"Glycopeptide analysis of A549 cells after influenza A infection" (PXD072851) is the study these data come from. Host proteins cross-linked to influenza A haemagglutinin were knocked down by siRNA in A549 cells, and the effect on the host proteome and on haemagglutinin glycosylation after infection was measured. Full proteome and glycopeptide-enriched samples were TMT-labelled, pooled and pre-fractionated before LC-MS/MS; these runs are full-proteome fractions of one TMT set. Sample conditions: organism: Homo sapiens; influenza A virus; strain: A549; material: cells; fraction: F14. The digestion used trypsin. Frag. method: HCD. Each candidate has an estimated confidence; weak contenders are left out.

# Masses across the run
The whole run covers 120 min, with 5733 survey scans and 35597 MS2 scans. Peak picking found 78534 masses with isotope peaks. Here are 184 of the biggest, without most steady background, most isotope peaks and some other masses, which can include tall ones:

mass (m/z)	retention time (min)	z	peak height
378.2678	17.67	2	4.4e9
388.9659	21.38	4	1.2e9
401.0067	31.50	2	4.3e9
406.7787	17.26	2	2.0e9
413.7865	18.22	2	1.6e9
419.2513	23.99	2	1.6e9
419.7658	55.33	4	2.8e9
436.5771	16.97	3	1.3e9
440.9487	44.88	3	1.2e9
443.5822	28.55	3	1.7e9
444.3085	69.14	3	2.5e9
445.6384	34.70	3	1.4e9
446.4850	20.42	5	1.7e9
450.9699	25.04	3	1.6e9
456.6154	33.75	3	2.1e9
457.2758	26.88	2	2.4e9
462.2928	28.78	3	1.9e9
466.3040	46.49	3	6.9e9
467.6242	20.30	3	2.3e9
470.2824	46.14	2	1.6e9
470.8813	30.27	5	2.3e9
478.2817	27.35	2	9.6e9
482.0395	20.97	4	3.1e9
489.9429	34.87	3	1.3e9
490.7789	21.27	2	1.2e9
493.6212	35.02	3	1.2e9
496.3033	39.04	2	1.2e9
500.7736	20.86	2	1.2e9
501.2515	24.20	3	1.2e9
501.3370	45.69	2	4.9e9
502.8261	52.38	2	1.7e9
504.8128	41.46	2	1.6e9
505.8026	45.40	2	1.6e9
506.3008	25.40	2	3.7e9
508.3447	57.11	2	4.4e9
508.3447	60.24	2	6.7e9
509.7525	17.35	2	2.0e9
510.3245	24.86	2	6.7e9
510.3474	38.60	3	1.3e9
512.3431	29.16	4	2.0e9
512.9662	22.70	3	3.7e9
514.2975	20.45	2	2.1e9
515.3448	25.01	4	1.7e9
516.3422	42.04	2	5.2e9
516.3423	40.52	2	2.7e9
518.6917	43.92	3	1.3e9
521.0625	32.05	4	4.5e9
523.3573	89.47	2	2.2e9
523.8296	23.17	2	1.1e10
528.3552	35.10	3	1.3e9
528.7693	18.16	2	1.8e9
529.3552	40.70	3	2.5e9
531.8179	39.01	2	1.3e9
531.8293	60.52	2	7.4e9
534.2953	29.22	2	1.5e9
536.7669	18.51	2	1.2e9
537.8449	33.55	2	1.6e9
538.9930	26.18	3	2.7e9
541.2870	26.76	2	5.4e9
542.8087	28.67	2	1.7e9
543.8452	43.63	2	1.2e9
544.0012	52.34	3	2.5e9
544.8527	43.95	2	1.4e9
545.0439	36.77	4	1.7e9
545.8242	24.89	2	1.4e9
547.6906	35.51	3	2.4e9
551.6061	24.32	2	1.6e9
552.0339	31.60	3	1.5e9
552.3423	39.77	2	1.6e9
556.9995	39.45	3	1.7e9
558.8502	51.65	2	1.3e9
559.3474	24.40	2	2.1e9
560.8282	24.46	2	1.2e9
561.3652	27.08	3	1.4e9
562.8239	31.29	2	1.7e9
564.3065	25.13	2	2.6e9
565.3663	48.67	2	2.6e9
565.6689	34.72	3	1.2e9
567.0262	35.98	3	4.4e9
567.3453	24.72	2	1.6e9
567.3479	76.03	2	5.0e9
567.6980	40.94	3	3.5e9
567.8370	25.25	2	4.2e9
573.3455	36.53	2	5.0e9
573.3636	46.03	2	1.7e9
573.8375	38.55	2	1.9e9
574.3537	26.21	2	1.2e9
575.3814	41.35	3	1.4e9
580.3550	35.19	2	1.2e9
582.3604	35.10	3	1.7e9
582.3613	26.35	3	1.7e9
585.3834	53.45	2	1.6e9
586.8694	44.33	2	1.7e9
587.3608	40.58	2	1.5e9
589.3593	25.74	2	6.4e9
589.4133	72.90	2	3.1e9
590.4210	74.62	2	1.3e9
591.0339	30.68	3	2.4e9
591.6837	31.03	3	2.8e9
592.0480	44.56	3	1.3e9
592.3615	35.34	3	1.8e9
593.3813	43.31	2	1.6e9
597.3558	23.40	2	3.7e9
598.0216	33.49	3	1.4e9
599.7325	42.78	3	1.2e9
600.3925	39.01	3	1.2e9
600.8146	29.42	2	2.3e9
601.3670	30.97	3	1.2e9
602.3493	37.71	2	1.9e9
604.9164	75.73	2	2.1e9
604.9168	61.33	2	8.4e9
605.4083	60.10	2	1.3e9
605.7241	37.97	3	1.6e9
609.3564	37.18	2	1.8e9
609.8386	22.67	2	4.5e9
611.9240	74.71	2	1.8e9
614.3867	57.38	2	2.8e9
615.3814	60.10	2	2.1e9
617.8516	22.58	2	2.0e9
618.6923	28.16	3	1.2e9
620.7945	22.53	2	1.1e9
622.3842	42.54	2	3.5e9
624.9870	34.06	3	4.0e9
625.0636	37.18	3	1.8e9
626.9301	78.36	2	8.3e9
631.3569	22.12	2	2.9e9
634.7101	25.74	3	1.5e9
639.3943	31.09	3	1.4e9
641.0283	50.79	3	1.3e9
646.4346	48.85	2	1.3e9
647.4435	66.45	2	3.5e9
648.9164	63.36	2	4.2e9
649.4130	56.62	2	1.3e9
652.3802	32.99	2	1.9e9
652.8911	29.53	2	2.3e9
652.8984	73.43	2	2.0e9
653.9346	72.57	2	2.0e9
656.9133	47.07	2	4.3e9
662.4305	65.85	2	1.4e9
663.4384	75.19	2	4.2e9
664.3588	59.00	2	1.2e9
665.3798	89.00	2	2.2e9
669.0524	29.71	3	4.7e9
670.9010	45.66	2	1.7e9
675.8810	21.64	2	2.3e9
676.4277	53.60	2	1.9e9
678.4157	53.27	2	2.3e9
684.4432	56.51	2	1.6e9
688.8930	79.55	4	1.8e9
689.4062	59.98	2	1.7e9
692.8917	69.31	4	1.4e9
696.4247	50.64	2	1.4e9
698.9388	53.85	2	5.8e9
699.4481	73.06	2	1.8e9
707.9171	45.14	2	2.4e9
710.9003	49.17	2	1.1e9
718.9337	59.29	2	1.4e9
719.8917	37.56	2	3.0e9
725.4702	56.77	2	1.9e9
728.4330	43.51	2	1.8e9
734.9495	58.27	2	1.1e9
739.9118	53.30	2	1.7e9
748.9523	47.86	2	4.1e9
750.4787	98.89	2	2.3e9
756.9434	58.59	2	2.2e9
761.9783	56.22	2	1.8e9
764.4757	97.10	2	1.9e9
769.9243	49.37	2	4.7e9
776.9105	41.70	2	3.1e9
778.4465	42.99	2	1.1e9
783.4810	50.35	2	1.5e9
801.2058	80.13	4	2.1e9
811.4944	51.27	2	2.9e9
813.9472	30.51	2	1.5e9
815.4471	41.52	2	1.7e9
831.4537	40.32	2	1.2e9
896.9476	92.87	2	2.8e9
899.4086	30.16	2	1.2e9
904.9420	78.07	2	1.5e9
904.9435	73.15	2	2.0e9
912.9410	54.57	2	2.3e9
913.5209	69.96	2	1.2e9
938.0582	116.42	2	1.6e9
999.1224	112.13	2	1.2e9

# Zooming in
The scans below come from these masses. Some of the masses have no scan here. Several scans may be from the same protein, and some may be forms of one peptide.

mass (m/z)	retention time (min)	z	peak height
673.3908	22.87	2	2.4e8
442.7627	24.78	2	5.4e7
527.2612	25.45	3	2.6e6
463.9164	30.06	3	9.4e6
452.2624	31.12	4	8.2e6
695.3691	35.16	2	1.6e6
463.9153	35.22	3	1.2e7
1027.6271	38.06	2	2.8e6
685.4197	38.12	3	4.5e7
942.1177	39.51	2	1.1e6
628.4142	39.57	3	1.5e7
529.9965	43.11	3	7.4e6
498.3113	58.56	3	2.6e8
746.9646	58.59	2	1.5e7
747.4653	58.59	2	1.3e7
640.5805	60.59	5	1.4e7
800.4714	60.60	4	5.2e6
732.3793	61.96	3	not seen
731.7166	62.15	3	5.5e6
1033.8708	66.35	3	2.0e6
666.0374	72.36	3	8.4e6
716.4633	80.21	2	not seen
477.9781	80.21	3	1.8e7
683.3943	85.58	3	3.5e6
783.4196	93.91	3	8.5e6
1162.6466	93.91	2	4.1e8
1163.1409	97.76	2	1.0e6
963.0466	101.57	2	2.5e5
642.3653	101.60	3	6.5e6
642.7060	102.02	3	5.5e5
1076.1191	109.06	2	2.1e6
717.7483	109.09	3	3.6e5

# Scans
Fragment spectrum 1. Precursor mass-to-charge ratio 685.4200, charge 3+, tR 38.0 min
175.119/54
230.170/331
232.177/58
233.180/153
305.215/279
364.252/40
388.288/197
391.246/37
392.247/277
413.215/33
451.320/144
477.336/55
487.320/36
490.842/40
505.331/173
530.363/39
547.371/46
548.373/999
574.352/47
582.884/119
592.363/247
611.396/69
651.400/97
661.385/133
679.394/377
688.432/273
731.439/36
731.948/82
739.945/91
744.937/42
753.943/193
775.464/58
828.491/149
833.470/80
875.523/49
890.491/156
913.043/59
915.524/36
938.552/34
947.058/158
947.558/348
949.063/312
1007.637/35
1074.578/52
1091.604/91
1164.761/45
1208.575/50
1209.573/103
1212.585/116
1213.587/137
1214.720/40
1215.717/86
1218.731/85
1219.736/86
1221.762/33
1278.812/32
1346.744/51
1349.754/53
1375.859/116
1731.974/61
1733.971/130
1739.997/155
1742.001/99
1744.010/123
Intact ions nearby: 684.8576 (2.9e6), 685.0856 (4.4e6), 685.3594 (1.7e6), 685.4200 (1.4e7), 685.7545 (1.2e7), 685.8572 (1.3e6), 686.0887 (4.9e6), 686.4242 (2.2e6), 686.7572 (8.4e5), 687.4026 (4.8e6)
Assigned peaks:
y1+ +K[TMTpro] 451.320
y2+ +P 548.373
y3++ +K[TMTpro] 490.842
y5+ +PS 1164.761
y5++ 582.884
y6++ +G 611.396
y7+ +G 1278.812
y8+ +P 1375.859
y8++ 688.432
y9++ +S 731.948
y10++ +S 775.464
b1+ +[TMTpro]-S 392.247
b2+ +L 505.331
b3+ +S 592.363
b4+ +S 679.394
b6+ +PG 833.470
b7+ +G 890.491
b9+ +PS 1074.578
b10++ +K[TMTpro] 753.943
y2-H2O+ 530.363
b2-H2O+ 487.320
b3-H2O+ 574.352
b4-H2O+ 661.385
b10-H2O++ 744.937
a1+ 364.252
a2+ 477.336
a4+ 651.400
PGGPSK[TMTpro] internal 828.491
intact tag 305.215
Best match: [TMTpro]-SLSSPGGPSK[TMTpro]PK[TMTpro] - 0.99

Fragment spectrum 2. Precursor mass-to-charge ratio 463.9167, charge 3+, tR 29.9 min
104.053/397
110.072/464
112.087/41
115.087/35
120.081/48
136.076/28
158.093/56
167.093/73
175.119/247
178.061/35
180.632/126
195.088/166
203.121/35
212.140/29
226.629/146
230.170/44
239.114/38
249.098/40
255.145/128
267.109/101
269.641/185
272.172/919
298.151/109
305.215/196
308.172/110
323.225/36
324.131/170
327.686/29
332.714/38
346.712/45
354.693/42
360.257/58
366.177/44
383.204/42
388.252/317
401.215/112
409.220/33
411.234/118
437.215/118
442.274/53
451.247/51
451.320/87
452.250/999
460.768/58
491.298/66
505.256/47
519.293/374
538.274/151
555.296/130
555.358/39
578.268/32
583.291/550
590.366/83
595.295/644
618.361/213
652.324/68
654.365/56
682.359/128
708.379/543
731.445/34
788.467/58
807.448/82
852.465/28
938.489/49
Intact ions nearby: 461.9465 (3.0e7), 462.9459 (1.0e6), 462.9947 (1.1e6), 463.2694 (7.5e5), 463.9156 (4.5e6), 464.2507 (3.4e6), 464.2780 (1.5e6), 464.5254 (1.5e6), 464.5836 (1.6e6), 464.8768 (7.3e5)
Assigned peaks:
y1+ +R 175.119
y2+ +P 272.172
y3+ +E 401.215
y4+ +H 538.274
y4++ 269.641
y5+ +G 595.295
y5++ 298.151
y6+ +L 708.379
y6++ 354.693
y7+ +V 807.448
y8+ +M 938.489
b1+ +[TMTpro]-M[Oxidation] 452.250
b2+ +M 583.291
b3+ +V 682.359
b5+ +LG 852.465
y1-NH3+ 158.093
y2-NH3+ 255.145
y3-H2O+ 383.204
y5-NH3+ 578.268
b2-CH4SO+ 519.293
b3-CH4SO+ 618.361
b4-CH4SO+ 731.445
b5-CH4SO+ 788.467
a2+ 555.296
a3+ 654.365
GH-CO internal 167.093
GH internal 195.088
HE-CO internal 239.114
HE-H2O internal 249.098
HE internal 267.109
LGH internal 308.172
GHE internal 324.131
LGHE internal 437.215
M immonium 104.053
H immonium 110.072
R-NH3 immonium 112.087
intact tag 305.215
Best match: [TMTpro]-M[Oxidation]MVLGHEPR - 0.99

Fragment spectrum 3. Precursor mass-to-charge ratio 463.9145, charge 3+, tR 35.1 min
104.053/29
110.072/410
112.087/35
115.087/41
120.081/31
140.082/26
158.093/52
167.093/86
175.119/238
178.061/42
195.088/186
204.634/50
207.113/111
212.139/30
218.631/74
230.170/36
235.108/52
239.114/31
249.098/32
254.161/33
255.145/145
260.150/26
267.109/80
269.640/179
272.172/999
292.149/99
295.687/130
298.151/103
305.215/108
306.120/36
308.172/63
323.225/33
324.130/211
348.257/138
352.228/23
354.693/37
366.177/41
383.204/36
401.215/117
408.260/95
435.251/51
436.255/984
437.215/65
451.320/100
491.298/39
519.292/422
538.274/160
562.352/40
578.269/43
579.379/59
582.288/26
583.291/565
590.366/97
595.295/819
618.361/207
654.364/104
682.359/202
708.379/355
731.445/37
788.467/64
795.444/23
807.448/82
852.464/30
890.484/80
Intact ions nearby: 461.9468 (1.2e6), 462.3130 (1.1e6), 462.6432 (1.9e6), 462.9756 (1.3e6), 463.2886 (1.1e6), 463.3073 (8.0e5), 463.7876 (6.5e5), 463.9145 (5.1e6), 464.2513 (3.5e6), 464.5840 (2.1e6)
Same precursor as scan 2, but 5 min later. A modification may sit on another residue here, which would move the fragments between the two sites. Shared peaks include that scan's y3+, y4+, y4++, y5+, y5++, y6+, y6++ and y7+.
Assigned peaks:
y1+ +R 175.119
y2+ +P 272.172
y3+ +E 401.215
y4+ +H 538.274
y4++ 269.640
y5+ +G 595.295
y5++ 298.151
y6+ +L 708.379
y6++ 354.693
y7+ +V 807.448
b1+ +[TMTpro]-M 436.255
b2+ +M[Oxidation] 583.291
b3+ +V 682.359
b4+ +L 795.444
b5+ +G 852.464
y1-NH3+ 158.093
y2-H2O+ 254.161
y2-NH3+ 255.145
y3-H2O+ 383.204
y5-NH3+ 578.269
y8-CH4SO+ 890.484
b2-CH4SO+ 519.292
b3-CH4SO+ 618.361
b4-CH4SO+ 731.445
b5-CH4SO+ 788.467
a1+ 408.260
a3+ 654.364
GH-CO internal 167.093
GH internal 195.088
HE-CO internal 239.114
HE-H2O internal 249.098
HE internal 267.109
GHE-H2O internal 306.120
LGH internal 308.172
GHE internal 324.130
LGHE internal 437.215
M immonium 104.053
H immonium 110.072
R-NH3 immonium 112.087
intact tag 305.215
Best match: [TMTpro]-MM[Oxidation]VLGHEPR - 0.99

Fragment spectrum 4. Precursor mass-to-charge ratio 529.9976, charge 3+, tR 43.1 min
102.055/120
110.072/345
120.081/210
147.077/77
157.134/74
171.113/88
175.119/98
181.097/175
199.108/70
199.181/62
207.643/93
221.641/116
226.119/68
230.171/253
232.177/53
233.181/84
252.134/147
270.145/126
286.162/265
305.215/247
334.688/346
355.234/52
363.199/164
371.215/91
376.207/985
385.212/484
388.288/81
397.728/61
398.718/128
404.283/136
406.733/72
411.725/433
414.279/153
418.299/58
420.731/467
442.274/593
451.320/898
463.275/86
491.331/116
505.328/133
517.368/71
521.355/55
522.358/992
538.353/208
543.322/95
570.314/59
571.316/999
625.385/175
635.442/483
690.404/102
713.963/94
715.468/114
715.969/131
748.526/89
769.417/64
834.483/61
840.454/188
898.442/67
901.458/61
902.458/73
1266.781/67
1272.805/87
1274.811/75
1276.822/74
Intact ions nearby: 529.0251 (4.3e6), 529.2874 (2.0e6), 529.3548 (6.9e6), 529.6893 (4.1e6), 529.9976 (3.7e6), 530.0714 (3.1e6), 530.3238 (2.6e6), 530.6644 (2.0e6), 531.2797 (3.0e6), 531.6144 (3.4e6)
Assigned peaks:
y1+ +K[TMTpro] 451.320
y2+ +A 522.358
y3+ +I 635.442
y4+ +I 748.526
b1+ +[TMTpro]-H 442.274
b1++ 221.641
b2+ +Q[Deamidated] 571.316
b2++ 286.162
b3++ +P 334.688
b4+ +T 769.417
b4++ 385.212
b5+ +A 840.454
b5++ 420.731
y2-NH3+ 505.328
b4-H2O++ 376.207
b5-H2O++ 411.725
a1+ 414.279
a2+ 543.322
PT-CO internal 171.113
PT-H2O internal 181.097
PT internal 199.108
PTA-H2O internal 252.134
PTA internal 270.145
H immonium 110.072
intact tag 305.215
Best match: [TMTpro]-HQ[Deamidated]PTAIIAK[TMTpro] - 0.99

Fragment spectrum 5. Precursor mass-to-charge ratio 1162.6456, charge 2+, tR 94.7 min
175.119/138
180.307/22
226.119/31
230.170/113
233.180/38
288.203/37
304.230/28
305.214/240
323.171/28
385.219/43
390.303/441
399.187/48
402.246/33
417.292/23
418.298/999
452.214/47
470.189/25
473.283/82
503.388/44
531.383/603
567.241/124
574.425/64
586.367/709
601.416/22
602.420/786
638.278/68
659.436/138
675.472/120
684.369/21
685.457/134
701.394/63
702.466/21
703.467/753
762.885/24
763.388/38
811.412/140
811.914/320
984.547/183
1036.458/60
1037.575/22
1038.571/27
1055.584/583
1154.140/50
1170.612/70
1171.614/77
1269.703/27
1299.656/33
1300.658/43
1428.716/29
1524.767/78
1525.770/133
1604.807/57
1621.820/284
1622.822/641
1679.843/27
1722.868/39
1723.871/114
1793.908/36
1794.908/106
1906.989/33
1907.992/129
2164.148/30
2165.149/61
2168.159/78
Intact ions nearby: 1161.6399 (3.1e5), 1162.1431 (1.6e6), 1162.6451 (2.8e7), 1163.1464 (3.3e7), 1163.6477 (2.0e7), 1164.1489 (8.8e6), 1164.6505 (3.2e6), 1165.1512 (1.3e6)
Assigned peaks:
y1+ +R 175.119
y2+ +I 288.203
y3+ +N 402.246
y4+ +A 473.283
y5+ +I 586.367
y6+ +D 701.394
y9+ +PSV 984.547
y10+ +A 1055.584
y11+ +D 1170.612
y12+ +E 1299.656
y14+ +PQ 1524.767
y14++ 762.885
y15+ +P 1621.820
y15++ 811.412
y16+ +T 1722.868
y17+ +A 1793.908
y18+ +L 1906.989
b1+ +[TMTpro]-I 418.298
b2+ +L 531.383
b3+ +A 602.420
b4+ +T 703.467
b9+ 1269.703
y3-NH3+ 385.219
y6-NH3+ 684.369
y10-H2O+ 1037.575
b4-H2O+ 685.457
a1+ 390.303
a2+ 503.388
a3+ 574.425
a4+ 675.472
prec-NH3++ 1154.140
PQ internal 226.119
PPQ internal 323.171
PSVD internal 399.187
PPQE internal 452.214
PQED internal 470.189
PPQED internal 567.241
PPQEDA internal 638.278
intact tag 305.214
y14++ isotope 763.388
y10-H2O+ isotope 1038.571
y11+ isotope 1171.614
y12+ isotope 1300.658
y14+ isotope 1525.770
Best match: [TMTpro]-ILATPPQEDAPSVDIANIR - 0.99

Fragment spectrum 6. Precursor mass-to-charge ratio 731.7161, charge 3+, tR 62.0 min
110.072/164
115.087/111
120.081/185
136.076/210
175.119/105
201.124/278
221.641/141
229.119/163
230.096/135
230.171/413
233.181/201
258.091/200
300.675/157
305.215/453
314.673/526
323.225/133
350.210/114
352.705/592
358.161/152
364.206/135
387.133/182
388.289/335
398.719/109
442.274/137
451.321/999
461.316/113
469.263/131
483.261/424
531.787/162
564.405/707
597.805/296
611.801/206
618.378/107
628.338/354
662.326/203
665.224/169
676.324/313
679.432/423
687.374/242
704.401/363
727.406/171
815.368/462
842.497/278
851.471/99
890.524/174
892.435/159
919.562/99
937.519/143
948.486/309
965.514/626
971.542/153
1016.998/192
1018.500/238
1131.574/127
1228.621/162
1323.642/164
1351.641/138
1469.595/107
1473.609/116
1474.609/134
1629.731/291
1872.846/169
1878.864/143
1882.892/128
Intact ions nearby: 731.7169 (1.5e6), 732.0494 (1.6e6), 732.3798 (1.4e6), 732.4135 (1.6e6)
Assigned peaks:
y1+ +K[TMTpro] 451.321
y2+ +L 564.405
y3+ +D 679.432
y4+ +Y 842.497
y5+ +E 971.542
y6+ +C[Carbamidomethyl] 1131.574
y7+ +P 1228.621
b1+ +[TMTpro]-R 461.316
b3+ +QD 704.401
b3++ 352.705
b4+ +F 851.471
b5+ +N 965.514
b5++ 483.261
b6++ +P 531.787
b7++ +C[Carbamidomethyl] 611.801
b8+ +E 1351.641
b8++ 676.324
b10+ +YD 1629.731
b10++ 815.368
b3-NH3+ 687.374
b5-NH3+ 948.486
a5+ 937.519
a8+ 1323.642
DL-CO internal 201.124
DL internal 229.119
PC[Carbamidomethyl]-CO internal 230.096
PC[Carbamidomethyl] internal 258.091
PC[Carbamidomethyl]E internal 387.133
PC[Carbamidomethyl]EYD internal 665.224
F immonium 120.081
Y immonium 136.076
intact tag 305.215
Best match: [TMTpro]-RQDFNPC[Carbamidomethyl]EYDLK[TMTpro] - 0.99

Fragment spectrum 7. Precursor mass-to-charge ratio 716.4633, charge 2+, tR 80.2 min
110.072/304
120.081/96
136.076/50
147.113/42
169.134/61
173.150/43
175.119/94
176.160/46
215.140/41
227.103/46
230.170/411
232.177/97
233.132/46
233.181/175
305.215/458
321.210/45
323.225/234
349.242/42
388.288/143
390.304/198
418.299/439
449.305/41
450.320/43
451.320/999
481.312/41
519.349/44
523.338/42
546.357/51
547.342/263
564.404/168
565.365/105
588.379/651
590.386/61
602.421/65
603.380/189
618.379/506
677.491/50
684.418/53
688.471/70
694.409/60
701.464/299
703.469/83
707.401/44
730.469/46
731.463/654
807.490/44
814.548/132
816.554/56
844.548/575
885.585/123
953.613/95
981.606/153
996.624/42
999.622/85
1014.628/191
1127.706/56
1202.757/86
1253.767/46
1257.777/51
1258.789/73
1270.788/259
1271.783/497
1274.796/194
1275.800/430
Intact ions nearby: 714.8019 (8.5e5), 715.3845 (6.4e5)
Assigned peaks:
y1+ +K[TMTpro] 451.320
y2+ +H 588.379
y3+ +L 701.464
y4+ +L 814.548
y5+ +A 885.585
y6+ +E 1014.628
b1+ +[TMTpro]-I 418.299
b2+ +E 547.342
b3+ +A 618.379
b4+ +L 731.463
b5+ +L 844.548
b6+ +H 981.606
y6-H2O+ 996.624
a1+ 390.304
a2+ 519.349
a3+ 590.386
a4+ 703.469
a5+ 816.554
a6+ 953.613
H immonium 110.072
intact tag 305.215
Best match: [TMTpro]-IEALLHK[TMTpro] - 0.99

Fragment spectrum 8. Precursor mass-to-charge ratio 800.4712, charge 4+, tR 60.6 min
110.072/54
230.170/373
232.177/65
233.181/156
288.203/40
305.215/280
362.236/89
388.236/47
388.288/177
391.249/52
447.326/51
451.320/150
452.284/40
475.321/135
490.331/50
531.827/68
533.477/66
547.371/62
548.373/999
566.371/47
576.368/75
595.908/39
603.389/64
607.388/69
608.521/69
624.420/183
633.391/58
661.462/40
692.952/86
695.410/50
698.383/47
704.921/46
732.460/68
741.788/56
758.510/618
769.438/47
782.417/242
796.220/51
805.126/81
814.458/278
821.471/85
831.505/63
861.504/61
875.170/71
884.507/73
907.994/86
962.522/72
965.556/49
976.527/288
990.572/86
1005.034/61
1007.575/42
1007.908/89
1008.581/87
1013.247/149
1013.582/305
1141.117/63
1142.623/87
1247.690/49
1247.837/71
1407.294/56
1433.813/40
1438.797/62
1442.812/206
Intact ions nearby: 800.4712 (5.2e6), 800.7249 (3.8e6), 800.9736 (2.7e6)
Assigned peaks:
y1+ +K[TMTpro] 451.320
y2+ +P 548.373
y3+ +L 661.462
y4+ +P 758.510
y5++ +K[TMTpro] 595.908
y6+ +G 1247.837
y6++ 624.420
y7++ +H 692.952
y9++ +SW[Trp->Kynurenin] 831.505
y11+++ +K[TMTpro]E 741.788
y15+++ 875.170
b1+ +[TMTpro]-G 362.236
b2+ +I 475.321
b3+ +T 576.368
b4+ +G 633.391
b5+ +V 732.460
b6+ +E 861.504
b7+ +D 976.527
b8++ +K[TMTpro] 704.921
b9++ +E 769.438
b11++ +SW[Trp->Kynurenin] 907.994
b13++ +HG 1005.034
b14+++ +K[TMTpro] 814.458
b16+++ +PL 884.507
a2+ 447.326
prec-NH3++++ 796.220
GK[TMTpro] internal 490.331
H immonium 110.072
intact tag 305.215
Best match: [TMTpro]-GITGVEDK[TMTpro]ESW[Trp->Kynurenin]HGK[TMTpro]PLPK[TMTpro] - 0.90

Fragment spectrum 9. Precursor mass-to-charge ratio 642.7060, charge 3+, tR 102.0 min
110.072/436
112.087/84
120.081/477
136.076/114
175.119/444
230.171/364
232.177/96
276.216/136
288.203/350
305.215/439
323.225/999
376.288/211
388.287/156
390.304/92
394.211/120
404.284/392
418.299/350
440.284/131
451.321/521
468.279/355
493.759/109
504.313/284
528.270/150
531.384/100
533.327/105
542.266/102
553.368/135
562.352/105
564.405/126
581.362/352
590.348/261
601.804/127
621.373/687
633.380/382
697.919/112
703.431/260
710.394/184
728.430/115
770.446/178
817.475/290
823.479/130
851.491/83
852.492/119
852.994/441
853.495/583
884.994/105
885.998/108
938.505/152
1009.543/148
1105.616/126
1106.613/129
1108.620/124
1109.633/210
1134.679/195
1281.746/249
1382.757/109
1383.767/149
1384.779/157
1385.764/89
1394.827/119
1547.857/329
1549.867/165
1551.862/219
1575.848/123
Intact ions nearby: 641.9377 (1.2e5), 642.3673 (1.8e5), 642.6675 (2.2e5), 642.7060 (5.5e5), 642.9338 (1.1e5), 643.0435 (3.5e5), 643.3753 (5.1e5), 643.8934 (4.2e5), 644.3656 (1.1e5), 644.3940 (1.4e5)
Assigned peaks:
y1+ +R 175.119
y2+ +L 288.203
y6+ 710.394
y7+ +I 823.479
y8+ +D 938.505
y9+ +A 1009.543
y10+ +V 1108.620
b1+ +[TMTpro]-I 418.299
b2+ +D 533.327
b3+ +G 590.348
b4+ +L 703.431
b5+ +N 817.475
a1+ 390.304
a3+ 562.352
H immonium 110.072
R-NH3 immonium 112.087
intact tag 305.215
y10+ isotope 1109.633
Best match: [TMTpro]-IDGLNVADIGLHDLR via the M+1 peak - 0.90

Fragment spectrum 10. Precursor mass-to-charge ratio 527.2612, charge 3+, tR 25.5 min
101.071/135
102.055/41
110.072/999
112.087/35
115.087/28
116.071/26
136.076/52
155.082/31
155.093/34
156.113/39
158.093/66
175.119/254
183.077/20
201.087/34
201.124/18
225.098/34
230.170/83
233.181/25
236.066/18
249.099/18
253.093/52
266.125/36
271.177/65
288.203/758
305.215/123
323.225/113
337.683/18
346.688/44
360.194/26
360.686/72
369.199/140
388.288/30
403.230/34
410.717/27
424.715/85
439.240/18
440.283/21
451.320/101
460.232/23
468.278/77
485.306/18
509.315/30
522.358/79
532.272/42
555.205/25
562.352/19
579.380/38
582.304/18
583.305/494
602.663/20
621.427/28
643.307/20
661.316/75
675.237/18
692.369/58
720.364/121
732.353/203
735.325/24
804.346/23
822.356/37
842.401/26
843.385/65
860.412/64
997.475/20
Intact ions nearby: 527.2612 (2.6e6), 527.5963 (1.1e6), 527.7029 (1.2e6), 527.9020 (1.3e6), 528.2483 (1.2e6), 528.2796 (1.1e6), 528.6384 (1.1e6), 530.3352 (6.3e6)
Assigned peaks:
y1+ +R 175.119
y2+ +L 288.203
y3+ +D 403.230
y4+ +E 532.272
y5+ +E 661.316
y6+ +A 732.353
y7+ +Q 860.412
y8+ +H 997.475
b1+ +[TMTpro]-Y 468.278
b2+ +D 583.305
b3+ +H 720.364
b3++ 360.686
b4++ +Q 424.715
b5++ +A 460.232
y1-NH3+ 158.093
y2-NH3+ 271.177
y5-H2O+ 643.307
y7-H2O+ 842.401
y7-NH3+ 843.385
a1+ 440.283
a3+ 692.369
AE-H2O internal 183.077
AE internal 201.087
DH-CO internal 225.098
DH internal 253.093
HQ internal 266.125
Q immonium 101.071
E immonium 102.055
H immonium 110.072
R-NH3 immonium 112.087
Y immonium 136.076
intact tag 305.215
Best match: [TMTpro]-YDHQAEEDLR - 0.99

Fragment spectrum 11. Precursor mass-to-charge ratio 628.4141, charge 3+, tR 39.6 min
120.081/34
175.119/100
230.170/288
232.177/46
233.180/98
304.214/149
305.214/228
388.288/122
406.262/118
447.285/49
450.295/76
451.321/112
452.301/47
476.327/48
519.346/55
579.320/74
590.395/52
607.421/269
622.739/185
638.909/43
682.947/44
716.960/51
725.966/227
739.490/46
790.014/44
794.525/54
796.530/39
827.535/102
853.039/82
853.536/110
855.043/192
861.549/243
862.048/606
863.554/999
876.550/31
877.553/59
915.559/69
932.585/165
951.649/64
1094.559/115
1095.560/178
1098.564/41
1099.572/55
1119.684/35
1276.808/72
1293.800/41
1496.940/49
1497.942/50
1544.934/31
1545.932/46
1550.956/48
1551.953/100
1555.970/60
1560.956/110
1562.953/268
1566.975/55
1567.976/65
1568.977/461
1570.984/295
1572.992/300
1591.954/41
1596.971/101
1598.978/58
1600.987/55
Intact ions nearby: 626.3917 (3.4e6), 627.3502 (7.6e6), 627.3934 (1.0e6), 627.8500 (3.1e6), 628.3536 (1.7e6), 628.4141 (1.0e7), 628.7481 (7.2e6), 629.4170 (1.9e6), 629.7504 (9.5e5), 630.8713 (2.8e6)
Assigned peaks:
y1+ +K[TMTpro] 451.321
y2+ +R 607.421
y2++ 304.214
y5+ +PLD 932.585
y6++ +K[TMTpro] 682.947
y7++ +I 739.490
b1+ +[TMTpro]-T 406.262
b2+ +I 519.346
b3+ +K[TMTpro] 951.649
b3++ 476.327
b6+ +PLD 1276.808
b6++ 638.909
b7++ +R 716.960
y2-NH3+ 590.395
y5-NH3+ 915.559
prec-NH3+++ 622.739
intact tag 305.214
Best match: [TMTpro]-TIK[TMTpro]PLDRK[TMTpro] - 0.95

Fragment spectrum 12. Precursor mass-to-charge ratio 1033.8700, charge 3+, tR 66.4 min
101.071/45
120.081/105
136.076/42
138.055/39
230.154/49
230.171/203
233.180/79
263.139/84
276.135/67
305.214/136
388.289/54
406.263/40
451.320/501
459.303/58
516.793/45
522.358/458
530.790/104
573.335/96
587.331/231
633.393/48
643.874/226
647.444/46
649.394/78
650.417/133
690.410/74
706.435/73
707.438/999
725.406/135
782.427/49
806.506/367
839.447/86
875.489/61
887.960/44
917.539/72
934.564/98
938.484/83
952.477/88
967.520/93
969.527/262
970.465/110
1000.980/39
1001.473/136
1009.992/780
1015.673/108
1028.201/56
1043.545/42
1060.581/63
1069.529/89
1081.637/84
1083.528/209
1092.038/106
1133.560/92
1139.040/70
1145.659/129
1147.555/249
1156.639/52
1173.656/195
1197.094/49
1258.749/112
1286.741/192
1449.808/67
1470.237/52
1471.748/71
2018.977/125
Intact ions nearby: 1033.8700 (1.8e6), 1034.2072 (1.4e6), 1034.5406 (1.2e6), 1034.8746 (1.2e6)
Assigned peaks:
y1+ +K[TMTpro] 451.320
y2+ +A 522.358
y3+ +Q 650.417
y4+ +G 707.438
y5+ +V 806.506
y6+ +Q 934.564
y7+ +F 1081.637
b1+ +[TMTpro]-T 406.263
b3+ +SR 649.394
b5+ +PE 875.489
b7+ +NA 1060.581
b7++ 530.790
b8+ +I 1173.656
b8++ 587.331
b9+ +I 1286.741
b9++ 643.874
b10+ +Y 1449.808
b10++ 725.406
b11++ +N 782.427
b12++ +N 839.447
b13++ +N[Ammonia-loss] 887.960
b14++ +E 952.477
b15+ +D 2018.977
b15++ 1009.992
b16++ +F 1083.528
b17++ +Q 1147.555
b18++ +V 1197.094
y3-NH3+ 633.393
y4-NH3+ 690.410
y6-NH3+ 917.539
b7-NH3+ 1043.545
b8-NH3+ 1156.639
b15-H2O++ 1000.980
b15-NH3++ 1001.473
b17-NH3++ 1139.040
a8+ 1145.659
a9+ 1258.749
prec-NH3+++ 1028.201
FQ internal 276.135
Q immonium 101.071
F immonium 120.081
Y immonium 136.076
intact tag 305.214
Best match: [TMTpro]-TSRPENAIIYNNN[Ammonia-loss]EDFQVGQAK[TMTpro] - 0.70

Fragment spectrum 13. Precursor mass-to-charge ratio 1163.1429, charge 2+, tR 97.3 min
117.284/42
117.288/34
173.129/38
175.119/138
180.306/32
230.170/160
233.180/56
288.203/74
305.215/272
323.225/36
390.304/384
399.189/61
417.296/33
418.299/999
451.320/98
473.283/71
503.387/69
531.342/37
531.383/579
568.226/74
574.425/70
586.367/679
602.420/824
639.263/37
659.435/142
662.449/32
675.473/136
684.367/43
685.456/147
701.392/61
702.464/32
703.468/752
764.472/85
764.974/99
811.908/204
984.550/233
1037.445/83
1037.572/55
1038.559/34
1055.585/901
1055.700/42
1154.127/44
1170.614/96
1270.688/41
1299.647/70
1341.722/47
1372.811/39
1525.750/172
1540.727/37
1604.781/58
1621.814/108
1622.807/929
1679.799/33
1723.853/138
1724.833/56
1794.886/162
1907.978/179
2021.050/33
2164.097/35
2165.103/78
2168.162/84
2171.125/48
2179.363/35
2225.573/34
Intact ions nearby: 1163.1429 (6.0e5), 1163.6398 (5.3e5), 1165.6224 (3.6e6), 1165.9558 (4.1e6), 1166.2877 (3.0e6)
Relative to scan 5, the neutral mass is about 0.99 Da heavier. The peaks in common include that scan's y2+, y4+, y5+, y6+, y9+, y10+, y11+ and y12+. Shifted by that mass, divided by the ion's charge: that scan's b9+ to 1270.688, y14+ to 1525.750, y15+ to 1622.807, y15++ to 811.908, y16+ to 1723.853.
Assigned peaks:
y1+ +R 175.119
y2+ +I 288.203
y4+ +AN 473.283
y5+ +I 586.367
y6+ +D 701.392
y9+ +PSV 984.550
y10+ +A 1055.585
y11+ +D 1170.614
y12+ +E 1299.647
y14+ +PQ[Deamidated] 1525.750
y15+ +P 1622.807
y15++ 811.908
y16+ +T 1723.853
y17+ +A 1794.886
y18+ +L 1907.978
b1+ +[TMTpro]-I 418.299
b2+ +L 531.383
b3+ +A 602.420
b4+ +T 703.468
b9+ 1270.688
b10+ +A 1341.722
y6-NH3+ 684.367
y10-H2O+ 1037.572
y10-NH3+ 1038.559
y15-H2O+ 1604.781
b4-H2O+ 685.456
b17-NH3+ 2021.050
a1+ 390.304
a2+ 503.387
a3+ 574.425
a4+ 675.473
prec-H2O++ 1154.127
PSVD internal 399.189
PPQ[Deamidated]ED internal 568.226
PPQ[Deamidated]EDA internal 639.263
intact tag 305.215
Best match: [TMTpro]-ILATPPQ[Deamidated]EDAPSVDIANIR - 0.90

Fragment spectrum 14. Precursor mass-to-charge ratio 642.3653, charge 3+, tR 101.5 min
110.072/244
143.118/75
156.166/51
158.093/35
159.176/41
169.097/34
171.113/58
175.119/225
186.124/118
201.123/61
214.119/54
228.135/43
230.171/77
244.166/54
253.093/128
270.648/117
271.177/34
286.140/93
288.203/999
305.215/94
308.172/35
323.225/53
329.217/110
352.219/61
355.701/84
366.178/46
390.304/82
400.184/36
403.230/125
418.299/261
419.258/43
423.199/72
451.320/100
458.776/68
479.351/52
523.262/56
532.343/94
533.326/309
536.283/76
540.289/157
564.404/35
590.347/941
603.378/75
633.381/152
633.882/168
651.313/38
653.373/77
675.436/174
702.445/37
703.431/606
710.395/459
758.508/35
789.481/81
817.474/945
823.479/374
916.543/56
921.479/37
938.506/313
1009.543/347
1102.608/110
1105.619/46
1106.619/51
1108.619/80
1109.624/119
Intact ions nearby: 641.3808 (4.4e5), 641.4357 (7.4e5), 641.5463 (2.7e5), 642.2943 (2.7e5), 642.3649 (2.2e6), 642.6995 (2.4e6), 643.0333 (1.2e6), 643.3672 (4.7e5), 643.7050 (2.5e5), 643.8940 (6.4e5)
Assigned peaks:
y1+ +R 175.119
y2+ +L 288.203
y3+ +D 403.230
y4+ +H 540.289
y4++ 270.648
y5+ +L 653.373
y6+ +G 710.395
y6++ 355.701
y7+ +I 823.479
y8+ +D 938.506
y9+ +A 1009.543
y10+ +V 1108.619
b1+ +[TMTpro]-I 418.299
b2+ +D 533.326
b3+ +G 590.347
b4+ +L 703.431
b5+ +N 817.474
b6+ +V 916.543
b8+ +AD 1102.608
y1-NH3+ 158.093
y2-NH3+ 271.177
y4-NH3+ 523.262
y8-NH3+ 921.479
a1+ 390.304
a4+ 675.436
a5+ 789.481
GL-CO internal 143.118
GL internal 171.113
NV-CO internal 186.124
NV internal 214.119
LN internal 228.135
HD internal 253.093
DGL internal 286.140
GLH internal 308.172
LHD internal 366.178
DGLN internal 400.184
GLHD internal 423.199
H immonium 110.072
intact tag 305.215
Best match: [TMTpro]-IDGLNVADIGLHDLR - 0.99

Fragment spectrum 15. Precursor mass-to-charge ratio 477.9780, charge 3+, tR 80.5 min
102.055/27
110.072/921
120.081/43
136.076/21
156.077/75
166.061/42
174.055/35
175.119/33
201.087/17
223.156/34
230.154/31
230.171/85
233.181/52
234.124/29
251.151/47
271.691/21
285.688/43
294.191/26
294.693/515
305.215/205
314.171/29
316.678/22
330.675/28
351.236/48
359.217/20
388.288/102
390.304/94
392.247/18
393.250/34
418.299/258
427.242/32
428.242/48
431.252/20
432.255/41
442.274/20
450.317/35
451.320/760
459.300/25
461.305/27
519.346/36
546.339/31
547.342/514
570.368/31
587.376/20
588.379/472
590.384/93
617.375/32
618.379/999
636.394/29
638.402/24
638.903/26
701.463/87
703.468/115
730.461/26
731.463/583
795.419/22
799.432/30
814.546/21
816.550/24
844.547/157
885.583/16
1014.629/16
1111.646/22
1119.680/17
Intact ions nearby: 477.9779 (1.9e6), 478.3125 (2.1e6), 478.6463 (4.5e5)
Same neutral mass as scan 7, at another charge and at about the same time. The peaks in common include scan 7's b4+, b5+, y1+, y2+, y3+, y4+, y5+ and y6+.
Assigned peaks:
y1+ +K[TMTpro] 451.320
y2+ +H 588.379
y2++ 294.693
y3+ +L 701.463
y3++ 351.236
y4+ +L 814.546
y5+ +A 885.583
y6+ +E 1014.629
b1+ +[TMTpro]-I 418.299
b2+ +E 547.342
b3+ +A 618.379
b4+ +L 731.463
b5+ +L 844.547
y2-H2O+ 570.368
a1+ 390.304
a2+ 519.346
a3+ 590.384
a4+ 703.468
a5+ 816.550
EA internal 201.087
LH-CO internal 223.156
LH internal 251.151
EAL internal 314.171
E immonium 102.055
H immonium 110.072
intact tag 305.215
Best match: [TMTpro]-IEALLHK[TMTpro] - 0.99

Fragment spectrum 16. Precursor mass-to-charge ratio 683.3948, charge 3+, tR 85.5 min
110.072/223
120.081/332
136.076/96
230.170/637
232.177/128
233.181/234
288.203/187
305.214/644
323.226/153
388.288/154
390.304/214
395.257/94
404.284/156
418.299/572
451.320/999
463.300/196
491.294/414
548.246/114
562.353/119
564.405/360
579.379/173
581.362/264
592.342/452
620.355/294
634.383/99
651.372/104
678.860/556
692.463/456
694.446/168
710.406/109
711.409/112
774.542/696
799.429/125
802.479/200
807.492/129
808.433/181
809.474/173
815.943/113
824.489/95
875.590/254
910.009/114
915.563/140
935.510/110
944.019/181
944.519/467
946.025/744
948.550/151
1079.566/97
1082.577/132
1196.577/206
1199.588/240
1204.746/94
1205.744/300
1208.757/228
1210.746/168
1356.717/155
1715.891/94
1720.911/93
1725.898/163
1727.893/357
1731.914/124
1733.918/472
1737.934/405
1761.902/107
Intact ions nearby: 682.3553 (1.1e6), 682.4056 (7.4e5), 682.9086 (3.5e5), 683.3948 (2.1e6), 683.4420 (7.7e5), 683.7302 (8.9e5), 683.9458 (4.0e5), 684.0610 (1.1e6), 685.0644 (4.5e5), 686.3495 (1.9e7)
Assigned peaks:
y1+ +K[TMTpro] 451.320
y2+ +Q 579.379
y3+ +L 692.463
y4+ +D 807.492
y7++ +RFE 620.355
y10++ +YID 815.943
b1+ +[TMTpro]-I 418.299
b2+ +Y 581.362
b3+ +I 694.446
b4+ +D 809.474
b8+ 1356.717
b8++ 678.860
b10++ +LQ 799.429
y2-NH3+ 562.353
b5-NH3+ 948.550
a1+ 390.304
DRFE internal 548.246
F immonium 120.081
Y immonium 136.076
intact tag 305.214
Best match: [TMTpro]-IYIDRFEDLQK[TMTpro] - 0.99

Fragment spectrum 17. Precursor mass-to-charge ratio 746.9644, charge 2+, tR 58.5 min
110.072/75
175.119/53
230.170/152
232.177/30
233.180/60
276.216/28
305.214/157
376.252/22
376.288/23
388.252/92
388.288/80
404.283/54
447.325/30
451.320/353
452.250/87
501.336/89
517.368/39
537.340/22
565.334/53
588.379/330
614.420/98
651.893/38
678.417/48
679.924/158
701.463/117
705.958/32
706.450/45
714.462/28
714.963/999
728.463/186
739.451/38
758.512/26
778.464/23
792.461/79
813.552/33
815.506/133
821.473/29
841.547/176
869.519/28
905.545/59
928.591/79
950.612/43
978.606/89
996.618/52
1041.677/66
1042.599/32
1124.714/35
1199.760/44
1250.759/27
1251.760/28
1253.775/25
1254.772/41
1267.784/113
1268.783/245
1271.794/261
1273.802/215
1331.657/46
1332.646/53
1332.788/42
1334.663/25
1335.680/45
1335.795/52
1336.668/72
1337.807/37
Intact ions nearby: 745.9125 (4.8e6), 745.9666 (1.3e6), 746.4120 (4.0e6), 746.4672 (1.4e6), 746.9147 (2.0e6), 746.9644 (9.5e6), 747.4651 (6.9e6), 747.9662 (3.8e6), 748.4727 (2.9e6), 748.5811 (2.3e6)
Assigned peaks:
y1+ +K[TMTpro] 451.320
y2+ +H 588.379
y3+ +L 701.463
y4+ +N 815.506
y5+ +L 928.591
y6+ +L 1041.677
b1+ +[TMTpro]-M[Oxidation] 452.250
b2+ +L 565.334
b3+ +L 678.417
b4+ +N 792.461
b5+ +L 905.545
b6+ +H 1042.599
b2-CH4SO+ 501.336
b3-CH4SO+ 614.420
b4-CH4SO+ 728.463
b5-CH4SO+ 841.547
b6-CH4SO+ 978.606
a2+ 537.340
prec-CH4SO++ 714.963
H immonium 110.072
intact tag 305.214
Best match: [TMTpro]-M[Oxidation]LLNLHK[TMTpro] - 0.99

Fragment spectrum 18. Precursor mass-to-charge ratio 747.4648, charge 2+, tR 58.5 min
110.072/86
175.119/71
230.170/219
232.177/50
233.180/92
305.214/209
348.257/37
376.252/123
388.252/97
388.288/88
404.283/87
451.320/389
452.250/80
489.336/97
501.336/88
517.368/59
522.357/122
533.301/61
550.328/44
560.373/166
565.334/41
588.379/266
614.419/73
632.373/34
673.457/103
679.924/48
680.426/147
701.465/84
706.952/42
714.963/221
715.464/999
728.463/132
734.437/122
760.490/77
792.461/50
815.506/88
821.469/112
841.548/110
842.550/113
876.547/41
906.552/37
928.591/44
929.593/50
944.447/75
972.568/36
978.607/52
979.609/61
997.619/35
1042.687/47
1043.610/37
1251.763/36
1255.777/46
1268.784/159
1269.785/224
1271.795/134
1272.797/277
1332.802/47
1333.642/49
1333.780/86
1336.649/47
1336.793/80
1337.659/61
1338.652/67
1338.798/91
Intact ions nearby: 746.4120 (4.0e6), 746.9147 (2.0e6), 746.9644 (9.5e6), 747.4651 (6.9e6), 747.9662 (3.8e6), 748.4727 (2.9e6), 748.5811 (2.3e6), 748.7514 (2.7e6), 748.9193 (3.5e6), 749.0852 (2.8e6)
Assigned peaks:
y1+ +K[TMTpro] 451.320
y2+ +H 588.379
y3+ +L 701.465
y4+ +N 815.506
y5+ +L 928.591
b1+ +[TMTpro]-M[Oxidation] 452.250
b2+ +L 565.334
b4+ +LN 792.461
b2-CH4SO+ 501.336
b3-CH4SO+ 614.419
b4-CH4SO+ 728.463
b5-CH4SO+ 841.548
b6-CH4SO+ 978.607
prec-CH4SO++ 714.963
H immonium 110.072
intact tag 305.214
prec-CH4SO++ isotope 715.464
b5-CH4SO+ isotope 842.550
y5+ isotope 929.593
b6-CH4SO+ isotope 979.609
Best match: [TMTpro]-M[Oxidation]LLNLHK[TMTpro] via the M+1 peak - 0.99

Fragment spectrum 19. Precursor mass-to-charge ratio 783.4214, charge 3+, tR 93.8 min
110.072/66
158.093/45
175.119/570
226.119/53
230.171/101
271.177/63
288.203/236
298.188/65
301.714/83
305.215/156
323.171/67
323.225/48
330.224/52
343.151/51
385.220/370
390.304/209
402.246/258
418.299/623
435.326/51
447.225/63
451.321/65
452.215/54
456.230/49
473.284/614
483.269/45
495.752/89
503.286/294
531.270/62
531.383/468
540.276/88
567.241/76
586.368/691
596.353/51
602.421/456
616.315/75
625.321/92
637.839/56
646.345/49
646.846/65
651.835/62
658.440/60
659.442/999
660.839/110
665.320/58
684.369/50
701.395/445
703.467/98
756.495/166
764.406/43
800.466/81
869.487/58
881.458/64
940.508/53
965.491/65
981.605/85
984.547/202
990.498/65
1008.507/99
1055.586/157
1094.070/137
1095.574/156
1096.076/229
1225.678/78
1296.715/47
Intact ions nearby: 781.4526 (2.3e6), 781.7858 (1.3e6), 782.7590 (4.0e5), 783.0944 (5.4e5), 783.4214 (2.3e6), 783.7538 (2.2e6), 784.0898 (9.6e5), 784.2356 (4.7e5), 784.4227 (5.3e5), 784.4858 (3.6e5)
Assigned peaks: no assignments
Best match: no reliable match

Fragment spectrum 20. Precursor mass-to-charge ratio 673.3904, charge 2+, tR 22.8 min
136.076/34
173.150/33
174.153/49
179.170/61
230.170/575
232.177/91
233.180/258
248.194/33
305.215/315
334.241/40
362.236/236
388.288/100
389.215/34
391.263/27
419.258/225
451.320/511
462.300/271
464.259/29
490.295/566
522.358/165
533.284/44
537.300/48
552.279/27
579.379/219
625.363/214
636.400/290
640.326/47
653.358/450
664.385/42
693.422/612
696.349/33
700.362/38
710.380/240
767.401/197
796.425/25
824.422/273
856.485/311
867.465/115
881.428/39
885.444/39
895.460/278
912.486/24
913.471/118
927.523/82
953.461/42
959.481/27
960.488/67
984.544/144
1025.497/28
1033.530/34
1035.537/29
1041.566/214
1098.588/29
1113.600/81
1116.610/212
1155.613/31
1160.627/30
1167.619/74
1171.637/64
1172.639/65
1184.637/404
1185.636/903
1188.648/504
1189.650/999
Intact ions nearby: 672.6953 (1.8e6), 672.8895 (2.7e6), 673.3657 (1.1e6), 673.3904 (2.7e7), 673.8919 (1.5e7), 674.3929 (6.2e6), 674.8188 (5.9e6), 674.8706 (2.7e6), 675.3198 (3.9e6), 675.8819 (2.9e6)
Assigned peaks:
y1+ +K[TMTpro] 451.320
y2+ +A 522.358
y3+ +G 579.379
y4+ +G 636.400
y5+ +G 693.422
y6+ +Y 856.485
y7+ +A 927.523
y8+ +G 984.544
b1+ +[TMTpro]-G 362.236
b2+ +G 419.258
b3+ +A 490.295
b4+ +Y 653.358
b5+ +G 710.380
b6+ +G 767.401
b7+ +G 824.422
b8+ +A 895.460
a1+ 334.241
a2+ 391.263
a3+ 462.300
a4+ 625.363
a7+ 796.425
a8+ 867.465
prec-H2O++ 664.385
Y immonium 136.076
intact tag 305.215
Best match: [TMTpro]-GGAYGGGAK[TMTpro] - 0.99

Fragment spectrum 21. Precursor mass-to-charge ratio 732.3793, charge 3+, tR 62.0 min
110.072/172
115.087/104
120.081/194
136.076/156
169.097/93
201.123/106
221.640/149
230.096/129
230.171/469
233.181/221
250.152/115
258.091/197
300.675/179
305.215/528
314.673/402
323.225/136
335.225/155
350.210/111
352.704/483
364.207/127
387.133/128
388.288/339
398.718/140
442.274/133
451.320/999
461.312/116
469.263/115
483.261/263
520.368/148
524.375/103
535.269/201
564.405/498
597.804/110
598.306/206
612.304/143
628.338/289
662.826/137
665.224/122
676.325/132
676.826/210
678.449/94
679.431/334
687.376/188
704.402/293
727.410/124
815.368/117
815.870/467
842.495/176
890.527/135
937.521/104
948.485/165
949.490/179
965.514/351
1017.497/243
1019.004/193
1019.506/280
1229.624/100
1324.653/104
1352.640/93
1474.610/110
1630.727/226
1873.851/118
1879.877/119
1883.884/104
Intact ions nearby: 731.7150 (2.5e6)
Assigned peaks:
y1+ +K[TMTpro] 451.320
y2+ +L 564.405
y3+ +D 679.431
y4+ +Y 842.495
b1+ +[TMTpro]-R 461.312
b3+ +QD 704.402
b3++ 352.704
b5+ +FN 965.514
b5++ 483.261
b8++ +PC[Carbamidomethyl]E 676.325
b10++ +YD 815.368
y8-H2O+ 1324.653
y8-H2O++ 662.826
b3-NH3+ 687.376
b5-NH3+ 948.485
a5+ 937.521
PC[Carbamidomethyl]E internal 387.133
PC[Carbamidomethyl]EYD internal 665.224
F immonium 120.081
Y immonium 136.076
intact tag 305.215
b8++ isotope 676.826
b10++ isotope 815.870
b5-NH3+ isotope 949.490
Best match: [TMTpro]-RQDFNPC[Carbamidomethyl]EYDLK[TMTpro] via the M+2 peak - 0.90

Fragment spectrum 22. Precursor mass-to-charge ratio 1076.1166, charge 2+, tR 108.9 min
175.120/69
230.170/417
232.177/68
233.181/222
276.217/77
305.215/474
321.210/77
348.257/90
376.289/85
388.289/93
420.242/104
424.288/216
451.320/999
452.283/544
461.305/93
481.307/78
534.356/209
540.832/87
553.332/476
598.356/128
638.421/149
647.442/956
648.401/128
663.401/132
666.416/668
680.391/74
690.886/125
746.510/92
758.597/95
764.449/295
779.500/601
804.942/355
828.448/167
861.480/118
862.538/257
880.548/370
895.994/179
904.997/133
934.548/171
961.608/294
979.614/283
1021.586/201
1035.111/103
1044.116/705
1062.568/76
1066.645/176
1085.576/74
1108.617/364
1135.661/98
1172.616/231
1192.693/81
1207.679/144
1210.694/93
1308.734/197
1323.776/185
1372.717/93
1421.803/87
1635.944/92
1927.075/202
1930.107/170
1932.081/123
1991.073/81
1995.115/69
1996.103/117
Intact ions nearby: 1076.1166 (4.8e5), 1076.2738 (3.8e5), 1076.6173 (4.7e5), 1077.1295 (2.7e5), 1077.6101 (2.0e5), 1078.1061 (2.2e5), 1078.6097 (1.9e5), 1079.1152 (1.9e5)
Assigned peaks:
y1+ +K[TMTpro] 451.320
y2+ +M[Oxidation] 598.356
y4+ +TE 828.448
y7+ +SGI 1085.576
y8+ +S 1172.616
b1+ +[TMTpro]-F 452.283
b2+ +T 553.332
b3+ +L 666.416
b4+ +L 779.500
b5+ +T 880.548
b6+ +V 979.614
b7+ +S 1066.645
b9+ +SG 1210.694
b10+ +I 1323.776
y2-CH4SO+ 534.356
y3-CH4SO+ 663.401
y4-CH4SO+ 764.449
y6-CH4SO+ 934.548
y7-CH4SO+ 1021.586
y8-CH4SO+ 1108.617
y9-CH4SO+ 1207.679
y10-CH4SO+ 1308.734
y13-CH4SO+ 1635.944
b3-H2O+ 648.401
b5-H2O+ 862.538
b6-H2O+ 961.608
b8-H2O+ 1135.661
b9-H2O+ 1192.693
a1+ 424.288
a3+ 638.421
prec-CH4SO++ 1044.116
intact tag 305.215
Best match: [TMTpro]-FTLLTVSSGITEM[Oxidation]K[TMTpro] - 0.99

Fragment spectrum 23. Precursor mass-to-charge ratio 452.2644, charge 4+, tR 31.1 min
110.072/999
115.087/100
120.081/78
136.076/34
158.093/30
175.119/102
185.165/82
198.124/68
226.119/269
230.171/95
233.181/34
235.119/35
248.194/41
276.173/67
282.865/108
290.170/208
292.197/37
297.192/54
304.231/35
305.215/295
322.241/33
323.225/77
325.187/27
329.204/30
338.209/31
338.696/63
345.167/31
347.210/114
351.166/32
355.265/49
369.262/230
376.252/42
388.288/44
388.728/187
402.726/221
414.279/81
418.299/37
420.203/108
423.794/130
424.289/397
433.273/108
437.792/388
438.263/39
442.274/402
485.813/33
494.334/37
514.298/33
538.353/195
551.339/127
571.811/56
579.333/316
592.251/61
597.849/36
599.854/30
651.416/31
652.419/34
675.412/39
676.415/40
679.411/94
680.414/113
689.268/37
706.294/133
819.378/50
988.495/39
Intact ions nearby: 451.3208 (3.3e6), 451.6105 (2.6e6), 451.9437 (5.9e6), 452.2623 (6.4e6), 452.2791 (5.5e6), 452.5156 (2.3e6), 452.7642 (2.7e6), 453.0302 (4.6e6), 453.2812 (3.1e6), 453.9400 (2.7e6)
Assigned peaks:
y1+ +R 175.119
y3+ +NM 420.203
y5+ +GD 592.251
y6+ +N 706.294
y7+ +L 819.378
b1++ +[TMTpro]-K[TMTpro] 369.262
b2++ +H 437.792
b2+++ 292.197
b3++ +L 494.334
y1-NH3+ 158.093
y6-NH3+ 689.268
H immonium 110.072
intact tag 305.215
Best match: [TMTpro]-K[TMTpro]HLLNGDNMR - 0.90

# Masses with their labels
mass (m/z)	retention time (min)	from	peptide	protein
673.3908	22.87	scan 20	[TMTpro]-GGAYGGGAK[TMTpro]	PITRM1
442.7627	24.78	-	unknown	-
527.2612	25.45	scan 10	[TMTpro]-YDHQAEEDLR	CNN3
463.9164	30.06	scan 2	[TMTpro]-M[Oxidation]MVLGHEPR	PSMD14
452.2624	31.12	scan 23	[TMTpro]-K[TMTpro]HLLNGDNMR	PITRM1
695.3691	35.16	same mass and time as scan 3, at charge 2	[TMTpro]-MM[Oxidation]VLGHEPR	PSMD14
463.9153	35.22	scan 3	[TMTpro]-MM[Oxidation]VLGHEPR	PSMD14
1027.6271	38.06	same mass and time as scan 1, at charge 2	[TMTpro]-SLSSPGGPSK[TMTpro]PK[TMTpro]	ASPSCR1
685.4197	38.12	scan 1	[TMTpro]-SLSSPGGPSK[TMTpro]PK[TMTpro]	ASPSCR1
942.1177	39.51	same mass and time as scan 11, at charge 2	[TMTpro]-TIK[TMTpro]PLDRK[TMTpro]	TKT
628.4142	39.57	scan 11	[TMTpro]-TIK[TMTpro]PLDRK[TMTpro]	TKT
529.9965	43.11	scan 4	[TMTpro]-HQ[Deamidated]PTAIIAK[TMTpro]	TKT
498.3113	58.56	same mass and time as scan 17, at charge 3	[TMTpro]-M[Oxidation]LLNLHK[TMTpro]	PSMD14
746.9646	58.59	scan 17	[TMTpro]-M[Oxidation]LLNLHK[TMTpro]	PSMD14
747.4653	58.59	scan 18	[TMTpro]-M[Oxidation]LLNLHK[TMTpro] via the M+1 peak	PSMD14
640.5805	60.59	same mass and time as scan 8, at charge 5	[TMTpro]-GITGVEDK[TMTpro]ESW[Trp->Kynurenin]HGK[TMTpro]PLPK[TMTpro]	TKT
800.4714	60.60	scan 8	[TMTpro]-GITGVEDK[TMTpro]ESW[Trp->Kynurenin]HGK[TMTpro]PLPK[TMTpro]	TKT
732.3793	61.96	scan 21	[TMTpro]-RQDFNPC[Carbamidomethyl]EYDLK[TMTpro] via the M+2 peak	ASPSCR1
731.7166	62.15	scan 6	[TMTpro]-RQDFNPC[Carbamidomethyl]EYDLK[TMTpro]	ASPSCR1
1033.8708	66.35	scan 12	[TMTpro]-TSRPENAIIYNNN[Ammonia-loss]EDFQVGQAK[TMTpro] (uncertain)	TKT, if the peptide is right
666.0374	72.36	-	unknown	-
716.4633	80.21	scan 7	[TMTpro]-IEALLHK[TMTpro]	PITRM1
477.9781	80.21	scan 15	[TMTpro]-IEALLHK[TMTpro]	PITRM1
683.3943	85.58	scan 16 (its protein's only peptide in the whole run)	[TMTpro]-IYIDRFEDLQK[TMTpro]	ARL14EP (rests on one peptide)
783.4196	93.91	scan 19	unknown	-
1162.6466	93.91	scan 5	[TMTpro]-ILATPPQEDAPSVDIANIR	TKT
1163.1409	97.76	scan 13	[TMTpro]-ILATPPQ[Deamidated]EDAPSVDIANIR	TKT
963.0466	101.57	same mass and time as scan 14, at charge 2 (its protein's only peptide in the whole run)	[TMTpro]-IDGLNVADIGLHDLR	ABCC3 (rests on one peptide)
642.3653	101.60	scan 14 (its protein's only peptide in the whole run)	[TMTpro]-IDGLNVADIGLHDLR	ABCC3 (rests on one peptide)
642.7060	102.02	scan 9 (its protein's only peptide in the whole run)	[TMTpro]-IDGLNVADIGLHDLR via the M+1 peak	ABCC3 (rests on one peptide)
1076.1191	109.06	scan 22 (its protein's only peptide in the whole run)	[TMTpro]-FTLLTVSSGITEM[Oxidation]K[TMTpro]	ARFGEF1 (rests on one peptide)
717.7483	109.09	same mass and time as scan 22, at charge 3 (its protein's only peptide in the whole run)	[TMTpro]-FTLLTVSSGITEM[Oxidation]K[TMTpro]	ARFGEF1 (rests on one peptide)

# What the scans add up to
- Scans 1, 6 and 21: 2 peptides of Tether containing UBX domain for GLUT4 (ASPSCR1, Q9BZE9). These scans cover residues 42-53 and 272-283 of its 553 residues.
- Scans 2, 3, 17 and 18: 2 peptides of 26S proteasome non-ATPase regulatory subunit 14 (PSMD14, O00487). These scans cover residues 167-175 and 216-222 of its 310 residues.
- Scans 4, 5, 8, 11 and 13: 4 peptides of Transketolase (TKT, P29401). These scans cover residues 233-241, 247-264, 284-302 and 536-543 of its 623 residues. Scan 12 may belong here too.
- Scans 7, 15, 20 and 23: 3 peptides of Presequence protease, mitochondrial (PITRM1, Q5JRX3). These scans cover residues 425-431, 770-779 and 903-911 of its 1037 residues.